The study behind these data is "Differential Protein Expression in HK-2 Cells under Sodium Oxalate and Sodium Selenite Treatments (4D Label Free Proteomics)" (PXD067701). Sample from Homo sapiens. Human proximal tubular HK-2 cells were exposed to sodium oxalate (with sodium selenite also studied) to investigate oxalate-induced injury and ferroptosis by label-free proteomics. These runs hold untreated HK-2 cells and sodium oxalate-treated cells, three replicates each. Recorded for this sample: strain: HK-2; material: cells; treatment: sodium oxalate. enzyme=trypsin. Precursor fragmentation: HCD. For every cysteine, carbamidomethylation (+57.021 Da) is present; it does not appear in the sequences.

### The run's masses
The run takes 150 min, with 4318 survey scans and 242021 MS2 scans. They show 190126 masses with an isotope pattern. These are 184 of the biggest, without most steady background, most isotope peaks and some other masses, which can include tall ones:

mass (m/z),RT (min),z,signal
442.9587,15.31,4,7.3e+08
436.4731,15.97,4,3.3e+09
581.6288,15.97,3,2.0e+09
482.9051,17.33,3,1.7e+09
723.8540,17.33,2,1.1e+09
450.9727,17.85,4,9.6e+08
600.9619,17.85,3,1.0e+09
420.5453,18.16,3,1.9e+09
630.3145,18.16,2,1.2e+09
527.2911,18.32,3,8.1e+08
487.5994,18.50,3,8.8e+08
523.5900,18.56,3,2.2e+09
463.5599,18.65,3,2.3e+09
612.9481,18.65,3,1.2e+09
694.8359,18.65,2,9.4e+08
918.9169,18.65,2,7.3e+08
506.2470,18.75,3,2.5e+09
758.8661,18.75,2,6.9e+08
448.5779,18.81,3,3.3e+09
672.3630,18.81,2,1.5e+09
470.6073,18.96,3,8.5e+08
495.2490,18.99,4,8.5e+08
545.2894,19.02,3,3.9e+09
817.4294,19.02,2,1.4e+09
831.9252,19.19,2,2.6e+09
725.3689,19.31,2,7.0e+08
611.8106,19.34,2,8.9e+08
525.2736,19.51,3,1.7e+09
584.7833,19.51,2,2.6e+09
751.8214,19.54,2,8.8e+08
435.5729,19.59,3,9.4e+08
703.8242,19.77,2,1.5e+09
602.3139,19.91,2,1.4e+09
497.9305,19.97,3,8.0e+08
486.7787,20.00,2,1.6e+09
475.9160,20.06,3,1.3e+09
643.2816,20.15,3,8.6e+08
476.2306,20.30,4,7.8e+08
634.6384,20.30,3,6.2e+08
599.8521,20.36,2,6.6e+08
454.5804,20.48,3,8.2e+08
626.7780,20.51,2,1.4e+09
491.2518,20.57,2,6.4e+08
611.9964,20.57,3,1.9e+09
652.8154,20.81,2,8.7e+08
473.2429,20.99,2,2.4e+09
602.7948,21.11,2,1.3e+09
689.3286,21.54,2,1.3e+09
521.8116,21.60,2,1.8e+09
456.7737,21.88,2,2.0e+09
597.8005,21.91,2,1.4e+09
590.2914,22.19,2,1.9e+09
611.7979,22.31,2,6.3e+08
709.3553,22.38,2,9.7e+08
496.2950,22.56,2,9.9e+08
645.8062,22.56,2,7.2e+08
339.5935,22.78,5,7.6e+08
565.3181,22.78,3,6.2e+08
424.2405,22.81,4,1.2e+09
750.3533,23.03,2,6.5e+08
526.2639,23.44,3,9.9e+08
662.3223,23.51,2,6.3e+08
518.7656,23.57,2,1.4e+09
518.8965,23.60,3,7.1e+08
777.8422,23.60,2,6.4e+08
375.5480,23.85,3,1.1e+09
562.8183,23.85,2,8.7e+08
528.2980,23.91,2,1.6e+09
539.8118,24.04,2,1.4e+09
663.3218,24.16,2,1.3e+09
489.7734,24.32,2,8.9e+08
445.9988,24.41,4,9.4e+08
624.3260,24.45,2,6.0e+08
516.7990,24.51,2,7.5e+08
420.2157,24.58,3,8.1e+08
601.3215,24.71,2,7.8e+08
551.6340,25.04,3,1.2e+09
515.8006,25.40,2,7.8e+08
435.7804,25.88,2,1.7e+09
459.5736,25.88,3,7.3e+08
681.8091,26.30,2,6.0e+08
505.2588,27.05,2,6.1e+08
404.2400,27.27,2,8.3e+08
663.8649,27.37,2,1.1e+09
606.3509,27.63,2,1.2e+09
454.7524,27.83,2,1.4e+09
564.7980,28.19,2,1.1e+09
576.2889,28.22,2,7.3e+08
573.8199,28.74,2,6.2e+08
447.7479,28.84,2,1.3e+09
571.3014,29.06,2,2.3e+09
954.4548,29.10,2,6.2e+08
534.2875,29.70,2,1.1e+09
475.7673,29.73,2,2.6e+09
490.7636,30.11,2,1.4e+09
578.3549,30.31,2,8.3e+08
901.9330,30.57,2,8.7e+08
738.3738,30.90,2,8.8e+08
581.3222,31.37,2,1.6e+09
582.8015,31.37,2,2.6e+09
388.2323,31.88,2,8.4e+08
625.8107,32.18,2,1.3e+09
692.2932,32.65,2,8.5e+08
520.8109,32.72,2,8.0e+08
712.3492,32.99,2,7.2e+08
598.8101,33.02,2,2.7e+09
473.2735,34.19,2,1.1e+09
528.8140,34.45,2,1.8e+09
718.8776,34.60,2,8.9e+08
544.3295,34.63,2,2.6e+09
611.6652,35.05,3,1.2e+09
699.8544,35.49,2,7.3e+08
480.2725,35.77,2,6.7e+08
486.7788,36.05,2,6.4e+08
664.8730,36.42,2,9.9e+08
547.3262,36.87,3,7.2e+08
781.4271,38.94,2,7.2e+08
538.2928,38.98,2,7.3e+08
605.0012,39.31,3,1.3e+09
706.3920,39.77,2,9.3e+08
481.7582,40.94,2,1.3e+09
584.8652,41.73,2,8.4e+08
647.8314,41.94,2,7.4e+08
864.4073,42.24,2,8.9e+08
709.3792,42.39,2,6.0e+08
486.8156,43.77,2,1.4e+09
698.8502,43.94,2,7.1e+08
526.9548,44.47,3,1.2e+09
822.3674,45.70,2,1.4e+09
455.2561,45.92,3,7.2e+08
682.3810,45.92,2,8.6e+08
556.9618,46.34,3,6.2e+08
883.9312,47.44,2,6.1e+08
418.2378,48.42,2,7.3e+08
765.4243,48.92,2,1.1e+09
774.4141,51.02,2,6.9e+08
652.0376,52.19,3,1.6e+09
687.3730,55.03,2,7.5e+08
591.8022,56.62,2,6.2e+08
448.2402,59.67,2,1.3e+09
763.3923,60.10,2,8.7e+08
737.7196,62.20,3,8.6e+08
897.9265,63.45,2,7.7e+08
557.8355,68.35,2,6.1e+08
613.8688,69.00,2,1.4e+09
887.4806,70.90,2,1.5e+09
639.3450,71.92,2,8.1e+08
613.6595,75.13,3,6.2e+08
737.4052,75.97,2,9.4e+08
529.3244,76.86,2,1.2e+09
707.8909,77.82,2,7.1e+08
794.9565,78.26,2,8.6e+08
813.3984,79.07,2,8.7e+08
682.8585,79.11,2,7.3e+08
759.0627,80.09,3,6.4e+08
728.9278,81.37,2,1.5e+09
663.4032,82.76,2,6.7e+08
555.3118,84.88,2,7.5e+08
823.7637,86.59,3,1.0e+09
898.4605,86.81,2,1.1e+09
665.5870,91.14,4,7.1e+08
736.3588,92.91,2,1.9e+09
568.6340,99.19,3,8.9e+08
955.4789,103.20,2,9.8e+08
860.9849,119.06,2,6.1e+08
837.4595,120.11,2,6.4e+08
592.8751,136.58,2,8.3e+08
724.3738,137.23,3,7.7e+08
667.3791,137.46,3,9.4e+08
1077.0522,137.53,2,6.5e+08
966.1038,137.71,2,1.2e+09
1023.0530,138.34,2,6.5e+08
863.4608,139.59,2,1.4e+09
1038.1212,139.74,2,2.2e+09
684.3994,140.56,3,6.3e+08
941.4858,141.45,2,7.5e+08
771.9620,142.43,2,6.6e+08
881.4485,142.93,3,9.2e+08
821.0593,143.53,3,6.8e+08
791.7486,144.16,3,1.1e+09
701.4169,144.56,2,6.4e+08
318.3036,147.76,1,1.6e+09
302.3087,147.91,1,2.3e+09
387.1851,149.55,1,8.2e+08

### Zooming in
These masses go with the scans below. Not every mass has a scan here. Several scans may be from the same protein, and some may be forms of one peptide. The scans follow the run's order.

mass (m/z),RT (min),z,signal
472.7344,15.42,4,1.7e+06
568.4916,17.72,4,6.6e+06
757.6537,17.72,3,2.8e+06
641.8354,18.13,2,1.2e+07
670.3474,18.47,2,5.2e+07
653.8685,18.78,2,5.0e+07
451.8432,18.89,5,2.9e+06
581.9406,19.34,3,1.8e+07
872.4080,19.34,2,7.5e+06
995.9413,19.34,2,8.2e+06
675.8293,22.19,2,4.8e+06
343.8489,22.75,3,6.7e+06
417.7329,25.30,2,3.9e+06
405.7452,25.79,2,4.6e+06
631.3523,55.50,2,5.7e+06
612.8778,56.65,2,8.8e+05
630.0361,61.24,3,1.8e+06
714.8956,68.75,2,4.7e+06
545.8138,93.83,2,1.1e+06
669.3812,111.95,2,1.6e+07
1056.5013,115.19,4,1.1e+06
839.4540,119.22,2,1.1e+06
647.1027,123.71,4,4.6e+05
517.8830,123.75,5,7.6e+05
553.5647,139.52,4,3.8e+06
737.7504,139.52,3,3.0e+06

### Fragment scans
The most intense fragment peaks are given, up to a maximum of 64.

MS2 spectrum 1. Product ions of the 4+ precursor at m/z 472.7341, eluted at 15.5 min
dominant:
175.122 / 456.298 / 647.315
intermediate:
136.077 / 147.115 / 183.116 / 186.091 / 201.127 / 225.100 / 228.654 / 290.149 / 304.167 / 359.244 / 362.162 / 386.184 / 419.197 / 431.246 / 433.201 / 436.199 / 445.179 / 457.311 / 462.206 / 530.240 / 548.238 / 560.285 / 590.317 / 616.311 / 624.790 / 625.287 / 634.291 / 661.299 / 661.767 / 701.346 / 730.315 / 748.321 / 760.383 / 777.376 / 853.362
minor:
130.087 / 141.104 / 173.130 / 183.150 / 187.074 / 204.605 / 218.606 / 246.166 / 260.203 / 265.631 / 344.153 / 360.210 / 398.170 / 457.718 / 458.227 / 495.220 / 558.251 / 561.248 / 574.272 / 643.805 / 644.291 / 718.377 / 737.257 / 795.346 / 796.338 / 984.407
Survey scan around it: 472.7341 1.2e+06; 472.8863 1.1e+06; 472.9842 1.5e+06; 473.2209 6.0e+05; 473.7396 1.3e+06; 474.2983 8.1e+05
Peak annotations: y1 +R at 175.122; y3 +LA at 359.244; y4 +P at 456.298; y4²⁺ at 228.654; b2 +SH at 225.100; b3 +H at 362.162; b4 +A at 433.201; b5²⁺ +P at 265.631; b6 +M at 661.299; b7 +S at 748.321; b10²⁺ +PGS at 495.220; b3-H2O at 344.153; b7-H2O at 730.315; b12-H2O²⁺ at 558.251
Best match: SHHAPMSPGSSGGGGQPLAR
Confidence: 99%

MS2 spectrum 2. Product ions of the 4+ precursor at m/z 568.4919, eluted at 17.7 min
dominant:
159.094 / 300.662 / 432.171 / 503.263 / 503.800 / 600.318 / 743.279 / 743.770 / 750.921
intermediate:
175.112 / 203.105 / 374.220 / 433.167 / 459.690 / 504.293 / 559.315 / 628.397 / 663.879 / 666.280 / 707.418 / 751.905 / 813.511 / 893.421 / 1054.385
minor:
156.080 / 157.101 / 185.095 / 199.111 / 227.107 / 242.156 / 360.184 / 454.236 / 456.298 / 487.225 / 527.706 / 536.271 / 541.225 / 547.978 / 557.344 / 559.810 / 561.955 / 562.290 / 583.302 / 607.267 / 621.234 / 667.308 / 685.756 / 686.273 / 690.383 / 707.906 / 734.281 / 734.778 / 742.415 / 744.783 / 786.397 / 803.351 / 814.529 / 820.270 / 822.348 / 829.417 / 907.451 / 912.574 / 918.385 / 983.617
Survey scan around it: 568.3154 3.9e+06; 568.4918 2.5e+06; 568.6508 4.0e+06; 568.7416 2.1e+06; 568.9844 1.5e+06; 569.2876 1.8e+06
Peak annotations: y3 +AQR at 374.220; y4 +E at 503.263; y5 +P at 600.318; y5²⁺ at 300.662; y6 +W at 786.397; b3 +CRD at 432.171; b5 +PH at 666.280; b6 +H at 803.351; b7 +D at 918.385; b7²⁺ at 459.690; b8²⁺ +Y at 541.225; b9²⁺ +C at 621.234; b10²⁺ +E at 685.756; b11²⁺ +D at 743.279; b11-H2O²⁺ at 734.281; internal PE-CO at 199.111; internal PE at 227.107; imm. W at 159.094; b11-H2O²⁺ M+1 at 734.778
Best match: CRDPHHDYCEDWPEAQR
Confidence: 99%

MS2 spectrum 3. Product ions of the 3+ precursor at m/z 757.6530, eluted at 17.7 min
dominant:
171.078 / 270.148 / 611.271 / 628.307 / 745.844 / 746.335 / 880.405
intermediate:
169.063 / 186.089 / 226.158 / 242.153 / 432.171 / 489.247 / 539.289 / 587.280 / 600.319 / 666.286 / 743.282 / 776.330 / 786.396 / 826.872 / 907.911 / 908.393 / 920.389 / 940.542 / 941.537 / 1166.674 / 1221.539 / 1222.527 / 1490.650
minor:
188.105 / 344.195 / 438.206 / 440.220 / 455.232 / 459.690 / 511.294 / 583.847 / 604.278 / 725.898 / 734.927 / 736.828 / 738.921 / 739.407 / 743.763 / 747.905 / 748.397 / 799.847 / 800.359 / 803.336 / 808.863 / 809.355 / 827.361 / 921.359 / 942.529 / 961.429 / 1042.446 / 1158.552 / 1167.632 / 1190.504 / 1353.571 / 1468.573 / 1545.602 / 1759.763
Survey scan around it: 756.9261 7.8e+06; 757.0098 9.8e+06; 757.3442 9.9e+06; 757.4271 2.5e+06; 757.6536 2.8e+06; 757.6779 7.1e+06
The same neutral mass as scan 2, in a different charge state and at about the same time. The peaks in common include scan 2's b3, b5, b6, b7²⁺, b11²⁺, y5 and y6.
Peak annotations: y5 at 600.319; y6 +W at 786.396; y9 +CED at 1190.504; y10 +Y at 1353.571; y14²⁺ at 920.389; b3 +CRD at 432.171; b5 +PH at 666.286; b6 +H at 803.336; b7²⁺ +D at 459.690; b11²⁺ at 743.282
Best match: CRDPHHDYCEDWPEAQR
Confidence: 90%

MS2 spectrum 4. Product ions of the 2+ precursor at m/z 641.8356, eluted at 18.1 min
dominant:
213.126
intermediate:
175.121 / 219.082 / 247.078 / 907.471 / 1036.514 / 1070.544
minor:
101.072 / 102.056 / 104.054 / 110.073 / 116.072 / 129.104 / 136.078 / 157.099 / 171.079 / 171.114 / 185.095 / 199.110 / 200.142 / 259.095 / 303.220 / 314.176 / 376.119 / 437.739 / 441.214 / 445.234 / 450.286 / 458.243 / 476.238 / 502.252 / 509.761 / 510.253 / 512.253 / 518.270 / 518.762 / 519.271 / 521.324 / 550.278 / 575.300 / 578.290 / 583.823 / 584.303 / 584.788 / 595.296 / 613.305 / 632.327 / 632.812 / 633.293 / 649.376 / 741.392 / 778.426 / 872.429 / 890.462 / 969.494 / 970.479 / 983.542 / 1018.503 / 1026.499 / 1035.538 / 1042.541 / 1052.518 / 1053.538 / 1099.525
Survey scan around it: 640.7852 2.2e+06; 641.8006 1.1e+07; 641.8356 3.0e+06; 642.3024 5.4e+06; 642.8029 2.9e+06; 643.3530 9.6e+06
Peak annotations: y1 +P at 116.072; y2 +P at 213.126; y3 +T at 314.176; b2 +TP at 199.110; b9 at 969.494; b10 +T at 1070.544; b11²⁺ +P at 584.303; b11-H2O²⁺ at 575.300; a2 at 171.114; a10 at 1042.541; internal PNTQ at 441.214; internal PNTQA at 512.253; internal PNTQAT at 613.305; imm. Q at 101.072; imm. M at 104.054
Best match: TPMKPNTQATPP
Confidence: 65%

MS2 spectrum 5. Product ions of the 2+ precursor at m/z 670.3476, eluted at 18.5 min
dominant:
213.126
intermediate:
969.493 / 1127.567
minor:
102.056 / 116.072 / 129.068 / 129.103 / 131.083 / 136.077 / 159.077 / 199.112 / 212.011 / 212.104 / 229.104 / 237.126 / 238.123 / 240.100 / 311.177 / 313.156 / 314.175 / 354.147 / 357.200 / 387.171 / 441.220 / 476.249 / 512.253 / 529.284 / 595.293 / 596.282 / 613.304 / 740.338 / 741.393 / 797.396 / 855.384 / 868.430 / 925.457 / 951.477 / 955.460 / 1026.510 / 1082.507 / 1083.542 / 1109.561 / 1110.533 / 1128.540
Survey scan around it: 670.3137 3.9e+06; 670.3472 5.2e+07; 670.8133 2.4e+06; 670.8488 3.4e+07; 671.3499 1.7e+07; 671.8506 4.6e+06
Peak annotations: y1 +P at 116.072; y2 +P at 213.126; y3 +T at 314.175; b2 +GT at 159.077; b4 +PM at 387.171; b9 at 955.460; b10 +A at 1026.510; b11 +T at 1127.567; b3-H2O at 238.123; b6-NH3 at 595.293; b11-H2O at 1109.561; b11-NH3 at 1110.533; a2 at 131.083; internal PN at 212.104; internal PM at 229.104; internal PNT at 313.156; internal PMK at 357.200; internal PNTQA at 512.253
Best match: GTPMKPNTQATPP
Confidence: 99%

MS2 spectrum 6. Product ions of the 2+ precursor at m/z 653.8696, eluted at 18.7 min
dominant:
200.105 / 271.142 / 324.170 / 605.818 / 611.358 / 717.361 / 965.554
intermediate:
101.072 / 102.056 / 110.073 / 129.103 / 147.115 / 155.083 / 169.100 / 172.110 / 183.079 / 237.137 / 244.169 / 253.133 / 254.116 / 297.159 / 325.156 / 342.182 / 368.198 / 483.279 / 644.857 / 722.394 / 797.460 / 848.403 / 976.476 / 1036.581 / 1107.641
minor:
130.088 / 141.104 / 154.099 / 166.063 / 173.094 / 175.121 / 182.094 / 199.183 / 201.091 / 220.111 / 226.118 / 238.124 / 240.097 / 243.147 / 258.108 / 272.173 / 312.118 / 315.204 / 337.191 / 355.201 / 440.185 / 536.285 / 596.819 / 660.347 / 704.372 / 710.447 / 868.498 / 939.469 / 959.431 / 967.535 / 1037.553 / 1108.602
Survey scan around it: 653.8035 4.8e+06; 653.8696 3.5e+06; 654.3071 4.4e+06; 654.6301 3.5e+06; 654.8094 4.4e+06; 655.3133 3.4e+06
Peak annotations: y1 +K at 147.115; y2 +P at 244.169; y3 +A at 315.204; y6 +PAQ at 611.358; y8 +SV at 797.460; y9 +A at 868.498; y10 +P at 965.554; y10²⁺ at 483.279; y11 +A at 1036.581; y12 +A at 1107.641; b2 +QA at 200.105; b3 +A at 271.142; b4 +A at 342.182; y1-H2O at 129.103; y1-NH3 at 130.088; b2-H2O at 182.094; b2-NH3 at 183.079; b3-H2O at 253.133; b3-NH3 at 254.116; b4-H2O at 324.170; b4-NH3 at 325.156; a1 at 101.072; a2 at 172.110; a3 at 243.147; p-H2O²⁺ at 644.857; internal AP-CO at 141.104; internal AP at 169.100; internal PAQ at 297.159; internal PASV at 355.201; internal PAQA at 368.198
Best match: QAAAPASVPAQAPK
Confidence: 99%

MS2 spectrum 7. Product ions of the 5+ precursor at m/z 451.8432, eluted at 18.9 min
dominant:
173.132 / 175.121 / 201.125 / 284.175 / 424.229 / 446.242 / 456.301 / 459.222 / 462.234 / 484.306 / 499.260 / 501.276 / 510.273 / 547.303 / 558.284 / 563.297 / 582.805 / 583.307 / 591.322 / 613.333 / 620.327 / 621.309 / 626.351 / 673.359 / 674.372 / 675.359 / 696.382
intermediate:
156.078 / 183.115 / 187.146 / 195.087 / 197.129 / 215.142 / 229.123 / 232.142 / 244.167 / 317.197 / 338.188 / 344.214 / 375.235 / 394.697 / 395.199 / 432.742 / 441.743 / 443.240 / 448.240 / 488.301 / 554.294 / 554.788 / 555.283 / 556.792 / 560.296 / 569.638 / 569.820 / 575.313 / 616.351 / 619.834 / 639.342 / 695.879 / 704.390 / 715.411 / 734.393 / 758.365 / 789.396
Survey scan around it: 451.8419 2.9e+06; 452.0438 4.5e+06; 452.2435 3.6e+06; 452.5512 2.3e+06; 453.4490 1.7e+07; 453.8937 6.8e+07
Peak annotations: y2 +HK at 284.175; y9²⁺ at 556.792; y10²⁺ +I at 613.333; y12²⁺ +EL at 734.393; b7²⁺ at 394.697; b8²⁺ +E at 459.222; b14³⁺ at 558.284; b10-H2O²⁺ at 563.297; p-H2O⁵⁺ at 448.240
Best match: GTHQHQVELIERDEVSLHK
Confidence: 90%

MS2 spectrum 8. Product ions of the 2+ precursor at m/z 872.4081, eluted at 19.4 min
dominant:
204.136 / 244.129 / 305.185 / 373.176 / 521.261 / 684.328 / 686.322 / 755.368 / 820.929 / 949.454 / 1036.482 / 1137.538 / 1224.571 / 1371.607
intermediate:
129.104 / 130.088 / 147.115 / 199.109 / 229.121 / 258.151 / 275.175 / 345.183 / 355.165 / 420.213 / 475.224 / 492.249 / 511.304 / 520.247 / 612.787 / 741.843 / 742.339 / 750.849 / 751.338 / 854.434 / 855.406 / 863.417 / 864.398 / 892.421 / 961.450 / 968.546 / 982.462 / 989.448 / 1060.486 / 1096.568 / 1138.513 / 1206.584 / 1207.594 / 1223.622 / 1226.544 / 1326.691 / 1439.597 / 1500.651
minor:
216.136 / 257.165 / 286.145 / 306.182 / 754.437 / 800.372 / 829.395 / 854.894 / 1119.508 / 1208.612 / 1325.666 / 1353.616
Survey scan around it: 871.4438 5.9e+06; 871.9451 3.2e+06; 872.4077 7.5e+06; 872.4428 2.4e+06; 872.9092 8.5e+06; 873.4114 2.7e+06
Peak annotations: y1 +K at 147.115; y2 +G at 204.136; y3 +T at 305.185; y4 +D at 420.213; y5 +T at 521.261; y6 +Y at 684.328; y7 +A at 755.368; y8 +H at 892.421; y9 +G at 949.454; y9²⁺ at 475.224; y10 +S at 1036.482; y11 +T at 1137.538; y12 +S at 1224.571; y12²⁺ at 612.787; y13 +F at 1371.607; y13²⁺ at 686.322; y14 +E at 1500.651; y14²⁺ at 750.849; y15²⁺ +V at 800.372; b3 +SGV at 244.129; b4 +E at 373.176; b5 +F at 520.247; b10 at 989.448; b11 +A at 1060.486; b14 +YTD at 1439.597; y1-H2O at 129.104; y1-NH3 at 130.088; y11-H2O at 1119.508; y13-H2O at 1353.616; y14-H2O²⁺ at 741.843; y14-NH3²⁺ at 742.339; b4-H2O at 355.165; a3 at 216.136; a4 at 345.183; a5 at 492.249; a10 at 961.450; p-H2O²⁺ at 863.417; internal VE at 229.121; internal GVE at 286.145
Best match: SGVEFSTSGHAYTDTGK
Confidence: 99%

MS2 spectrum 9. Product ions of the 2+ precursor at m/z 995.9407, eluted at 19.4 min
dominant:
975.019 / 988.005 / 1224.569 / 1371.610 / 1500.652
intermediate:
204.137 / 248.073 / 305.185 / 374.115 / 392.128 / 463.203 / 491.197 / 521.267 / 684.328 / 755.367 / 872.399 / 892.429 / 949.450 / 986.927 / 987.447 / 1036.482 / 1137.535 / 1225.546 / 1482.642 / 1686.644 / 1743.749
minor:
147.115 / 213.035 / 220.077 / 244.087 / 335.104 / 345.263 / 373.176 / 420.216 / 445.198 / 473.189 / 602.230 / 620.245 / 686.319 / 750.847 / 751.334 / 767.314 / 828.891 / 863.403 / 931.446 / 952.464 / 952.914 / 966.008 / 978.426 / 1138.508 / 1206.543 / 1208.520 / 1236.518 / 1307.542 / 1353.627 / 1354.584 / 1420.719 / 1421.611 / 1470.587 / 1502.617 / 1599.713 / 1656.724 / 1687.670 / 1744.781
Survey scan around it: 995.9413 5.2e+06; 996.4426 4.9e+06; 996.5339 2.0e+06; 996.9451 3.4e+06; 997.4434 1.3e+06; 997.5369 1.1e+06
Relative to scan 8, this peptide measures about 247.07 Da heavier. The two peak together, so the shorter may have broken off the longer in the ion source. Recurring here: that scan's y9, y10, y11, y12, y13, y13²⁺, y14 and y14²⁺. Shifted by that mass: scan 8's b3 to 491.197 (b5 here), b4 to 620.245 (b6 here), b5 to 767.314 (b7 here), b10 to 1236.518 (b12 here), b11 to 1307.542 (b13 here).
Peak annotations: y1 +K at 147.115; y2 +G at 204.137; y3 +T at 305.185; y4 +D at 420.216; y5 +T at 521.267; y6 +Y at 684.328; y7 +A at 755.367; y8 +H at 892.429; y9 +G at 949.450; y10 +S at 1036.482; y11 +T at 1137.535; y12 +S at 1224.569; y13 +F at 1371.610; y13²⁺ at 686.319; y14 +E at 1500.652; y14²⁺ at 750.847; y15 +V at 1599.713; y16 +G at 1656.724; y16²⁺ at 828.891; y17²⁺ +S at 872.399; b2 +SC at 248.073; b3 +S at 335.104; b4 +G at 392.128; b5 +V at 491.197; b6 +E at 620.245; b7 +F at 767.314; b12 at 1236.518; b13 +A at 1307.542; b14 +Y at 1470.587; b16 +TD at 1686.644; y9-H2O at 931.446; y12-H2O at 1206.543; y13-H2O at 1353.627; y13-NH3 at 1354.584; y14-H2O at 1482.642; y17-H2O²⁺ at 863.403; b4-H2O at 374.115; b5-H2O at 473.189; b6-H2O at 602.230; a2 at 220.077; a5 at 463.203; a12 at 1208.520; p-H2O²⁺ at 986.927; internal SGVE at 373.176
Best match: SCSGVEFSTSGHAYTDTGK
Confidence: 99%

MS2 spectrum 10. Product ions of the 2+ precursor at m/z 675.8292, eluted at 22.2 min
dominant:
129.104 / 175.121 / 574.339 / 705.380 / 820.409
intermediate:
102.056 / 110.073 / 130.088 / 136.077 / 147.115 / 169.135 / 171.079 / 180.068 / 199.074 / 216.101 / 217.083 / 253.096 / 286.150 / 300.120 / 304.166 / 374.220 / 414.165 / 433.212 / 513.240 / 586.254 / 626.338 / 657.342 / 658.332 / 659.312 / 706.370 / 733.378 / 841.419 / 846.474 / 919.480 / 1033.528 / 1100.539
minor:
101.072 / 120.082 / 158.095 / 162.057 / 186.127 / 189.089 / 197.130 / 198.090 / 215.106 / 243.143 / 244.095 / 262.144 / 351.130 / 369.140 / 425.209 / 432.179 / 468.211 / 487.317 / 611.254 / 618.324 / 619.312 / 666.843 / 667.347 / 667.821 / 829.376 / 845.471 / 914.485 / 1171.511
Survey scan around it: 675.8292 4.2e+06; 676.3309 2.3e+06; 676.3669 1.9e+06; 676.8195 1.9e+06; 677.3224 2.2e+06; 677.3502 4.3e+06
Peak annotations: y1 +R at 175.121; y3 +AQ at 374.220; y5 +SL at 574.339; y6 +M at 705.380; y7 +D at 820.409; y8 +V at 919.480; y9 +N at 1033.528; b2 +ES at 217.083; b4 +TN at 432.179; y1-NH3 at 158.095; b2-H2O at 199.074; b3-H2O at 300.120; b4-H2O at 414.165; b5-H2O at 513.240; a1 at 102.056; a2 at 189.089; imm. Q at 101.072
Best match: ESTNVDMSLAQR
Confidence: 99%

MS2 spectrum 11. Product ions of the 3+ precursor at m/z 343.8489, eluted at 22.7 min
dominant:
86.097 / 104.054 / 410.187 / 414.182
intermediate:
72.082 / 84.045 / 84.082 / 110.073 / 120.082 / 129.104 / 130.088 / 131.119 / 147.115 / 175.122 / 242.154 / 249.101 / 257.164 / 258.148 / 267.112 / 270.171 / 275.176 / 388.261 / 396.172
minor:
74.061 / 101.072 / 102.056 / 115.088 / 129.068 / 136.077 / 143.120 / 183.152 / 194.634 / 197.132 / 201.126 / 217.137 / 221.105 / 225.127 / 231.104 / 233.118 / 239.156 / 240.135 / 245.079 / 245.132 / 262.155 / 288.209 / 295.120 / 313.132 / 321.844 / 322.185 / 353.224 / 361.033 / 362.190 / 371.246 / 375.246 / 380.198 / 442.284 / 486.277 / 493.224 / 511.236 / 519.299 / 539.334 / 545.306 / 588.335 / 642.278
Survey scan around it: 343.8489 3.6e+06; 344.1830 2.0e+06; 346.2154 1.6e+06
Peak annotations: y1 +K at 147.115; y1²⁺ at 74.061; y2 +Q at 275.176; y3 +L at 388.261; y3²⁺ at 194.634; y4 +M at 519.299; b2 +EH at 267.112; b3 +F at 414.182; b4 +P at 511.236; b5 +M at 642.278; y1-H2O at 129.104; y1-NH3 at 130.088; y2-H2O at 257.164; y2-NH3 at 258.148; b2-H2O at 249.101; b3-H2O at 396.172; b4-H2O at 493.224; a1 at 102.056; internal FP-CO at 217.137; internal LQ at 242.154; internal FP at 245.132; imm. E-H2O at 84.045; imm. K-NH3 at 84.082; imm. L/I at 86.097; imm. Q at 101.072; imm. M at 104.054; imm. H at 110.073; imm. F at 120.082
Best match: EHFPMLQK
Confidence: 99%

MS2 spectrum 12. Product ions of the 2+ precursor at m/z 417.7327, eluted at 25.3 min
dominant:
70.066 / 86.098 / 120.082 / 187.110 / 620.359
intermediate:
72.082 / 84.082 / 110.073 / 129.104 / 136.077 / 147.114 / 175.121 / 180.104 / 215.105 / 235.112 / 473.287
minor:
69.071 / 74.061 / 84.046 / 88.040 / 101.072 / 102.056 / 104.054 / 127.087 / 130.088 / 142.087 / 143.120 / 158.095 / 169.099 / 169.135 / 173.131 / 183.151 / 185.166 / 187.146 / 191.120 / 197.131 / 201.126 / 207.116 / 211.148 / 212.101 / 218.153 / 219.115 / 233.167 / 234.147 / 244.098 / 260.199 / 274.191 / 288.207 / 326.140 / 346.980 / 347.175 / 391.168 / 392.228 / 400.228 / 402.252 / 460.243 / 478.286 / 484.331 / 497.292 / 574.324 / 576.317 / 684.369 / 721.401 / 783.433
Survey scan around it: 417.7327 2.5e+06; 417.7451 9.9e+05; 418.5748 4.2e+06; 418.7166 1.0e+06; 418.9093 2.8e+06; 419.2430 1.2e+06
Peak annotations: y1 +R at 175.121; y2 +V at 274.191; y3 +Q at 402.252; y4 +A at 473.287; y5 +F at 620.359; b2 +DV at 215.105; y1-NH3 at 158.095; a1 at 88.040; a2 at 187.110; internal FAQ at 347.175; imm. V at 72.082; imm. Q-NH3 at 84.046; imm. Q at 101.072; imm. F at 120.082
Best match: DVFAQVR
Confidence: 80%

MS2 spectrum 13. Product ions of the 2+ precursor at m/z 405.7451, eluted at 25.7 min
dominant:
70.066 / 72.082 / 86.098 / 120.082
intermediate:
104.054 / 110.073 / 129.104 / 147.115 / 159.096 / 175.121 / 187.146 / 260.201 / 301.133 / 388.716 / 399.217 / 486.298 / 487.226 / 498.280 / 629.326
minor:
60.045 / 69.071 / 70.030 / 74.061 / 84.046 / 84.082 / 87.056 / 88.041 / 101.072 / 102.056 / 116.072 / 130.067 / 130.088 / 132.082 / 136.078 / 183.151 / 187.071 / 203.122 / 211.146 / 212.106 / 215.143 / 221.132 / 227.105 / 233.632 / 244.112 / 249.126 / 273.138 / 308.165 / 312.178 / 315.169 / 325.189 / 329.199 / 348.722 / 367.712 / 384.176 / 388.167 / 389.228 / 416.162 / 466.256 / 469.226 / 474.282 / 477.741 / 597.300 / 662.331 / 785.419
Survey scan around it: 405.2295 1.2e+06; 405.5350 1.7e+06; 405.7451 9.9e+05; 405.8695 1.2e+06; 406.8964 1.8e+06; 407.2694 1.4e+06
Peak annotations: y1 +K at 147.115; y2 +L at 260.201; y4 +PE at 486.298; y6²⁺ +PL at 348.722; b2 +NP at 212.106; b3 +L at 325.189; y1-H2O at 129.104; y1-NH3 at 130.088; b3-NH3 at 308.165; a1 at 87.056; imm. P at 70.066; imm. E-H2O at 84.046; imm. K-NH3 at 84.082; imm. L/I at 86.098; imm. E at 102.056
Best match: NPLPELK
Confidence: 70%

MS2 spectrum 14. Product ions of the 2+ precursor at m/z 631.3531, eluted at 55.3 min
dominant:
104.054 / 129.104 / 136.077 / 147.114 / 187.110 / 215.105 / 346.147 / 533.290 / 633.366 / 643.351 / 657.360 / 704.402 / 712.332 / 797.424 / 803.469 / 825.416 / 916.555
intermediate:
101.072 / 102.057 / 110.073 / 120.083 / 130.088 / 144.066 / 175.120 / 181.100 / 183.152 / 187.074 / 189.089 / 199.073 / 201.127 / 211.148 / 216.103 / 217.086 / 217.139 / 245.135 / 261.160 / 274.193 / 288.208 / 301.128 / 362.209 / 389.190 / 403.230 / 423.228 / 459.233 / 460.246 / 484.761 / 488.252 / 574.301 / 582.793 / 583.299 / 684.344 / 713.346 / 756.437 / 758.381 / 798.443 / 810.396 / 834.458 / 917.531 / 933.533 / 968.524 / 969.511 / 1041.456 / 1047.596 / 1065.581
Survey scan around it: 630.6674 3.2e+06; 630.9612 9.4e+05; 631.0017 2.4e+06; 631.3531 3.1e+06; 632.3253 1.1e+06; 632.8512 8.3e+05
Peak annotations: y1 +K at 147.114; y2 +N at 261.160; y3 +T at 362.209; y6 +GTL at 633.366; y7 +A at 704.402; y8 +V at 803.469; y9 +I at 916.555; y10 +M at 1047.596; b2 +DV at 215.105; b3 +M at 346.147; b4 +I at 459.233; y1-H2O at 129.104; y1-NH3 at 130.088; a2 at 187.110; imm. M at 104.054
Best match: DVMIVAGTLTNK
Confidence: 99%

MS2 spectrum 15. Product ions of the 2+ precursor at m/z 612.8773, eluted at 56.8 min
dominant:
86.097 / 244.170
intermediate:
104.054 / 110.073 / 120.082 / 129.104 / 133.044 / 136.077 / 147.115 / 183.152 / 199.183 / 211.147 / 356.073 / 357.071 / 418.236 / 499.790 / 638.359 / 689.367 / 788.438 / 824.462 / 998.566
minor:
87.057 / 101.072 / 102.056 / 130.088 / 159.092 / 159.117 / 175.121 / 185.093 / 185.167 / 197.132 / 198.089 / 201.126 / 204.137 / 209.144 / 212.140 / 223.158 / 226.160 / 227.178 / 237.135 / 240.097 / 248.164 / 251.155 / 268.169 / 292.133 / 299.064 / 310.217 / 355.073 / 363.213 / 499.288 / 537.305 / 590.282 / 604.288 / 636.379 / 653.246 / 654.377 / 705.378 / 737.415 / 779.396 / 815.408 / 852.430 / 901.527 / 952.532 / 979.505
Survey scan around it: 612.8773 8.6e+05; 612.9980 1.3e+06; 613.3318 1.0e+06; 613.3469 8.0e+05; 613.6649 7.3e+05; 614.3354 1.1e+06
Peak annotations: y1 +R at 175.121; y6 at 689.367; y7 +V at 788.438; y8 +I at 901.527; y9 +P at 998.566; y9²⁺ at 499.790; b2 +LI at 227.178; a2 at 199.183; internal PIV at 310.217; imm. L/I at 86.097; imm. Q at 101.072; imm. E at 102.056
Best match: LIPIVVEQTGR
Confidence: 99%

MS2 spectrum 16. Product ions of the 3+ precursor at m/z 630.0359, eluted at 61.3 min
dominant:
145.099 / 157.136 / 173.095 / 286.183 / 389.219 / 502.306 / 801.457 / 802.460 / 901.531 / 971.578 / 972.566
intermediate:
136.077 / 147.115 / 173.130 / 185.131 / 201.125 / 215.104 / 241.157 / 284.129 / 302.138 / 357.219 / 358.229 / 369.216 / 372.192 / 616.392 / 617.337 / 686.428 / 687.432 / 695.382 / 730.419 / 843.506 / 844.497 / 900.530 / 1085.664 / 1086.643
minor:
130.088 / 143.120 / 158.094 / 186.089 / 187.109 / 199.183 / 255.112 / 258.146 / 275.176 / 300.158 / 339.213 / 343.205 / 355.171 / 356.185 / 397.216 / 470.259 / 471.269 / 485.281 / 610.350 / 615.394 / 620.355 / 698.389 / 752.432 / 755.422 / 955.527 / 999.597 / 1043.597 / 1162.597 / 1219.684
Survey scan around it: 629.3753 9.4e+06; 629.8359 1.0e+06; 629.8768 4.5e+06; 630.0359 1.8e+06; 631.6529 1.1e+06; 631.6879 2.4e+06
Peak annotations: y1 +K at 147.115; y9 at 999.597; y11 +GY at 1219.684; y11²⁺ at 610.350; b2 +NA at 186.089; y1-NH3 at 130.088; y3-NH3 at 286.183; y16-NH3²⁺ at 843.506; b3-H2O at 255.112; a2 at 158.094; imm. Y at 136.077
Best match: NASLIGLGYTQTLRPGVK
Confidence: 40%

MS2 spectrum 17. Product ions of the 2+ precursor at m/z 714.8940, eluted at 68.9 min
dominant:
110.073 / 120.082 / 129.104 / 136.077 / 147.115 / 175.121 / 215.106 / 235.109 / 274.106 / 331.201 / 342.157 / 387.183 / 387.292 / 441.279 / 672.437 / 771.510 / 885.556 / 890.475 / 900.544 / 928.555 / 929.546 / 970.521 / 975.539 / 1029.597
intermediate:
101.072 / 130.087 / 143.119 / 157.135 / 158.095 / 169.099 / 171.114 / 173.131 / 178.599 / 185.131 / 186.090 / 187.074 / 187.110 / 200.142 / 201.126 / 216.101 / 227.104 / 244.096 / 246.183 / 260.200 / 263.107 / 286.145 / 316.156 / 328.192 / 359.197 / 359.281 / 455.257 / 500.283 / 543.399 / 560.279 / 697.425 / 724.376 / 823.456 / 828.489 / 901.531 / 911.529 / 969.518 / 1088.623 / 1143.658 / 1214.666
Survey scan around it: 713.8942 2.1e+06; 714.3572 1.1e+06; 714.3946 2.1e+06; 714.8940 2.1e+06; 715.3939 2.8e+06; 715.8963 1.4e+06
Peak annotations: y1 +K at 147.115; y2 +V at 246.183; y5 +ALI at 543.399; y6 +E at 672.437; y7 +V at 771.510; y8 +E at 900.544; y9 +E at 1029.597; y10 +N at 1143.658; y11 +A at 1214.666; b2 +VD at 215.106; b3 +A at 286.145; y1-H2O at 129.104; y1-NH3 at 130.087; a2 at 187.110
Best match: VDANEEVEALIVK
Confidence: 99%

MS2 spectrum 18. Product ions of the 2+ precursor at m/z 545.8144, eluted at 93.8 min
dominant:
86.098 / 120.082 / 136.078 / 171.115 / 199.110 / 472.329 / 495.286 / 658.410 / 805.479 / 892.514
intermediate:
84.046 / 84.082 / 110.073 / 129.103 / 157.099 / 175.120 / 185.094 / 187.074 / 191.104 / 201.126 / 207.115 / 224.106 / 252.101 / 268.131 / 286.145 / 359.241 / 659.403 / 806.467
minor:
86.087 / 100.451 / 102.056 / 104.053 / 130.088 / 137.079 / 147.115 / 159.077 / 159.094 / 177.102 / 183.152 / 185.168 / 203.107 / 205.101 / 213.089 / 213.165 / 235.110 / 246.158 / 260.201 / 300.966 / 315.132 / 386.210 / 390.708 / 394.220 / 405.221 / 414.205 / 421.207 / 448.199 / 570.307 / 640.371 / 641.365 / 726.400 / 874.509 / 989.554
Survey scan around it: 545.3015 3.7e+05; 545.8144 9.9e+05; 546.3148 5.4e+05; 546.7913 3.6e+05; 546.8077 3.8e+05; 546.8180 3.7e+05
Peak annotations: y1 +R at 175.120; y2 +A at 246.158; y3 +L at 359.241; y4 +I at 472.329; y5 +W at 658.410; y6 +F at 805.479; y7 +S at 892.514; y8²⁺ +P at 495.286; b2 +TP at 199.110; b3 +S at 286.145; y7-H2O at 874.509; b3-H2O at 268.131; a2 at 171.115; internal PS-CO at 157.099; internal PS at 185.094; internal SF-CO at 207.115; internal SF at 235.110; imm. L/I at 86.098; imm. F at 120.082; imm. W at 159.094
Best match: TPSFWILAR
Confidence: 99%

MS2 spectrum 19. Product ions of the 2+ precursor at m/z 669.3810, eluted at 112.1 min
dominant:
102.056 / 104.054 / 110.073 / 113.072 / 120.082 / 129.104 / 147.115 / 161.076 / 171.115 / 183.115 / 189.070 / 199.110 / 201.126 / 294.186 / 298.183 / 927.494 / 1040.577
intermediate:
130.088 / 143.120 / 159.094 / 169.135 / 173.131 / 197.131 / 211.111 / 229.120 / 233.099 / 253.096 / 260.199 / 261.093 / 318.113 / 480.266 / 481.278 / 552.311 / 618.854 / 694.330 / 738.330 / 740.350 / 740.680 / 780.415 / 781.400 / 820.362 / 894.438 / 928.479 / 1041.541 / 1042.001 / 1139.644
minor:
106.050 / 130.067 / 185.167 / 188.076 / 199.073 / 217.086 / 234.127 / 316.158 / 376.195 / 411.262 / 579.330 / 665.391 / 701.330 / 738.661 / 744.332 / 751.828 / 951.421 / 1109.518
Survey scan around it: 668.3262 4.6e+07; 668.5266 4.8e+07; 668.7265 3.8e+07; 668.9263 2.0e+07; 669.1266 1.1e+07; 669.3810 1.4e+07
Peak annotations: y1 +K at 147.115; y2 +I at 260.199; y4 +YE at 552.311; y5 +I at 665.391; y6 +D at 780.415; y7 +F at 927.494; y8 +L at 1040.577; y9 +V at 1139.644; y10²⁺ +P at 618.854; b2 +TP at 199.110; b3 +V at 298.183; b4 +L at 411.262; y1-H2O at 129.104; y1-NH3 at 130.088; a2 at 171.115; imm. E at 102.056; imm. F at 120.082
Best match: TPVLFDIYEIK
Confidence: 99%

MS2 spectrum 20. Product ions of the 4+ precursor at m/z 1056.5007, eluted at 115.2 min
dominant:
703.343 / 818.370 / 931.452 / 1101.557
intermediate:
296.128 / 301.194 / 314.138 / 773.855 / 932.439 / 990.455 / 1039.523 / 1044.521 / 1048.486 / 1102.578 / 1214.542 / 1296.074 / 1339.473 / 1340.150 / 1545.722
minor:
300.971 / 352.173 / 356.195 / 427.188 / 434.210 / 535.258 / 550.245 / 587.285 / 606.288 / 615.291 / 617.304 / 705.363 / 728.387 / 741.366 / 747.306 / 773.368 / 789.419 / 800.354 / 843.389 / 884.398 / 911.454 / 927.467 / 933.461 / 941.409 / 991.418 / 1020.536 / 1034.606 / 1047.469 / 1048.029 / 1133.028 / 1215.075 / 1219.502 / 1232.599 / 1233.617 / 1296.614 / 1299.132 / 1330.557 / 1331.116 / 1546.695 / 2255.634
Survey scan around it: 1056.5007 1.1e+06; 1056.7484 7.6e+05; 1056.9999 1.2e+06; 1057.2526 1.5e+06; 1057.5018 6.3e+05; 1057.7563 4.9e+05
Peak annotations: y6 at 606.288; y7 +P at 703.343; y7²⁺ at 352.173; y8 +D at 818.370; y9 +L at 931.452; y10 +L at 1044.521; y11 +G at 1101.557; y12 +M at 1232.599; y15 +PES at 1545.722; y15²⁺ at 773.368; b7 at 747.306; b11 at 1219.502; b17²⁺ at 884.398; b19²⁺ +IV at 990.455; b22²⁺ +MPG at 1133.028; b23²⁺ +Y at 1214.542; b24²⁺ +Y at 1296.074; y8-H2O at 800.354; y20-NH3²⁺ at 1048.486; b18-NH3²⁺ at 932.439; b20-NH3²⁺ at 1047.469; b25-NH3²⁺ at 1331.116; internal SPE at 314.138
Best match: MDDKDAAAICQPSAGVHIVMPGYYSPESMGLLDPATSDGR
Confidence: 90%

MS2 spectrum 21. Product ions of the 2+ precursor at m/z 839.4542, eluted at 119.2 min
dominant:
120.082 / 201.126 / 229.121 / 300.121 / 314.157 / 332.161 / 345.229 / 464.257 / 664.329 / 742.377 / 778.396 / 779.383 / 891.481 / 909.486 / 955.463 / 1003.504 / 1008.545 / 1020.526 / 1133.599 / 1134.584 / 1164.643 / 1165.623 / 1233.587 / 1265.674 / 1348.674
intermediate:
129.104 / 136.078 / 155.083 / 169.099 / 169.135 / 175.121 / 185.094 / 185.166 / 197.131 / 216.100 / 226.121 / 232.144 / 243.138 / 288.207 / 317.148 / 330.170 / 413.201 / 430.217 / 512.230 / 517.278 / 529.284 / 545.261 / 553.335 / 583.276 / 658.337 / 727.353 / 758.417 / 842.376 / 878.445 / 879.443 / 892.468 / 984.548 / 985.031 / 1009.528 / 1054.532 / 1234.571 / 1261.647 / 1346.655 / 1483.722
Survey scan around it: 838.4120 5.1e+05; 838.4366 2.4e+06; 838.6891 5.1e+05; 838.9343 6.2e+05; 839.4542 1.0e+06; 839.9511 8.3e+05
Peak annotations: y1 +R at 175.121; y2 +L at 288.207; y7 at 909.486; y8 +V at 1008.545; y10 +GV at 1164.643; y11 +T at 1265.674; b2 +SP at 185.094; b3 +D at 300.121; b4 +L at 413.201; y7-H2O at 891.481; imm. Y at 136.078
Best match: SPDLTGVVTIYEDLR
Confidence: 99%

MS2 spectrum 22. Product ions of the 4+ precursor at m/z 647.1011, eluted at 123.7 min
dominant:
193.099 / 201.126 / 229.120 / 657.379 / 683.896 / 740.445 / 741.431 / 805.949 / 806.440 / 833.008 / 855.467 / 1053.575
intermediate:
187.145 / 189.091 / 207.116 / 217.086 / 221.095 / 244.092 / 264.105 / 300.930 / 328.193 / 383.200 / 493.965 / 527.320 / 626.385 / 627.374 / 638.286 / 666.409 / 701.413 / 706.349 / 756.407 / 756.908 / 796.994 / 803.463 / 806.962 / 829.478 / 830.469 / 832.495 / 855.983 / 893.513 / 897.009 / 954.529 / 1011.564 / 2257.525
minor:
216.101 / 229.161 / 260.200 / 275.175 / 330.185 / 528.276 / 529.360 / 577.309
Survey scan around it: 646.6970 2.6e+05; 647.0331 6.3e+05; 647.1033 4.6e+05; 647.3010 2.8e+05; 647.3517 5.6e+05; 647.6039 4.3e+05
Peak annotations: y4 at 529.360; y5 +H at 666.409; y6 +H at 803.463; y8²⁺ +HL at 527.320; y10²⁺ +VV at 626.385; y11²⁺ +D at 683.896; y12²⁺ +L at 740.445; y12³⁺ at 493.965; y13²⁺ +I at 796.994; y14²⁺ +A at 832.495; y15²⁺ +E at 897.009; b2 +GY at 221.095; a2 at 193.099; internal LDV at 328.193
Best match: GYSEQDLEAILDVVHLHHILQR
Confidence: 90%

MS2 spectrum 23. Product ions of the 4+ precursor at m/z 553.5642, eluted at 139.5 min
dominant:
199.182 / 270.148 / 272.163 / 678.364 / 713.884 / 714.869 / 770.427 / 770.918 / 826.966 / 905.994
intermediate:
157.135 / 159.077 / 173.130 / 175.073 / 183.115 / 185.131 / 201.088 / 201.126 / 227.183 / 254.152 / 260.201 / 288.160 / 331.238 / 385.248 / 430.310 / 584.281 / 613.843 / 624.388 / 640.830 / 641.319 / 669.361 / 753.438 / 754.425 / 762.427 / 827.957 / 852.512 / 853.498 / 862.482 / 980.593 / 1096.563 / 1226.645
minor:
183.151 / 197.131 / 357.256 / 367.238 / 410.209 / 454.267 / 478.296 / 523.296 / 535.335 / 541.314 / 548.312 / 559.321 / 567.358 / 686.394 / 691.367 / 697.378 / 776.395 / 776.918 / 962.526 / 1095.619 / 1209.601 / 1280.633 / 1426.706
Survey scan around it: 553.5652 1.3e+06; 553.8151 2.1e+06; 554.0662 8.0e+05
Peak annotations: y2 +IK at 260.201; y3 +A at 331.238; y4 +V at 430.310; y5 +H at 567.358; y6 +G at 624.388; y7 +E at 753.438; y8 +V at 852.512; y9 +K at 980.593; y10 +D at 1095.619; y10²⁺ at 548.312; y11 +M at 1226.645; y11²⁺ at 613.843; y12²⁺ +E at 678.364; y13²⁺ +A at 713.884; y14²⁺ +L at 770.427; y15²⁺ +L at 826.966; y16²⁺ +A at 862.482; y17²⁺ +S at 905.994; y18²⁺ +L at 962.526; b2 +SS at 175.073; b3 +L at 288.160; b6 +LSA at 559.321; y12-H2O²⁺ at 669.361; b3-H2O at 270.148; b6-H2O at 541.314; internal AL-CO at 157.135; internal SA at 159.077; internal SL-CO at 173.130; internal SL-H2O at 183.115; internal AL at 185.131; internal AE at 201.088; internal SL at 201.126; internal LSA-H2O at 254.152; internal LSA at 272.163; internal LLSA at 385.248
Best match: SSLLSALLAEMDKVEGHVAIK
Confidence: 99%

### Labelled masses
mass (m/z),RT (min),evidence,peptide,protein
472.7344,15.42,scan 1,SHHAPMSPGSSGGGGQPLAR,ARID1A
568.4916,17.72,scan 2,CRDPHHDYCEDWPEAQR,EMC8
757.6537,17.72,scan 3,CRDPHHDYCEDWPEAQR,EMC8
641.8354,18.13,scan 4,TPMKPNTQATPP (uncertain),"ICAM1, if the peptide is right"
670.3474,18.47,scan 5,GTPMKPNTQATPP,ICAM1
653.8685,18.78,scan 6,QAAAPASVPAQAPK,RPL29
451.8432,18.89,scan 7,GTHQHQVELIERDEVSLHK,RNF20
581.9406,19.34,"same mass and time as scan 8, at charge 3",SGVEFSTSGHAYTDTGK,VDAC3
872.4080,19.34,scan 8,SGVEFSTSGHAYTDTGK,VDAC3
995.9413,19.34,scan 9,SCSGVEFSTSGHAYTDTGK,VDAC3
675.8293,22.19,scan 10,ESTNVDMSLAQR,ANXA11
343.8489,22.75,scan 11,EHFPMLQK,GPD2
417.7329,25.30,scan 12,DVFAQVR (uncertain),"CTR9, if the peptide is right"
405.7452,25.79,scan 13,NPLPELK (uncertain),"ICAM1, if the peptide is right"
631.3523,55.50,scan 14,DVMIVAGTLTNK,NDUFS7
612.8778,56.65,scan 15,LIPIVVEQTGR,CLPP
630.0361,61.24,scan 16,NASLIGLGYTQTLRPGVK (only a guess),"VDAC3, if the peptide is right"
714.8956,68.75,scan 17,VDANEEVEALIVK,ABCC1
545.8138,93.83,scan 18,TPSFWILAR,NAE1
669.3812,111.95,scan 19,TPVLFDIYEIK,ANXA11
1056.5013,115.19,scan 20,MDDKDAAAICQPSAGVHIVMPGYYSPESMGLLDPATSDGR,GPD2
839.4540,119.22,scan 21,SPDLTGVVTIYEDLR,TOM1
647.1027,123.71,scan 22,GYSEQDLEAILDVVHLHHILQR,ABCD1
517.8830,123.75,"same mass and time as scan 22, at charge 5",GYSEQDLEAILDVVHLHHILQR,ABCD1
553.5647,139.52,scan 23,SSLLSALLAEMDKVEGHVAIK,ABCC1
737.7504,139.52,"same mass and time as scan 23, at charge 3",SSLLSALLAEMDKVEGHVAIK,ABCC1

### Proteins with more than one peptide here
- Scans 8 and 9: 2 peptides of Non-selective voltage-gated ion channel VDAC3 (VDAC3, Q9Y277). These scans cover residues 35-53 of its 283 residues. Scan 16 may belong here too.
- Scans 10 and 19: 2 peptides of Annexin A11 (ANXA11, P50995). These scans cover residues 272-282 and 348-359 of its 505 residues.
- Scans 11 and 20: 2 peptides of Glycerol-3-phosphate dehydrogenase, mitochondrial (GPD2, P43304). These scans cover residues 202-209 and 300-339 of its 727 residues.
- Scans 17 and 23: 2 peptides of Multidrug resistance-associated protein 1 (ABCC1, P33527). These scans cover residues 291-303 and 685-705 of its 1531 residues.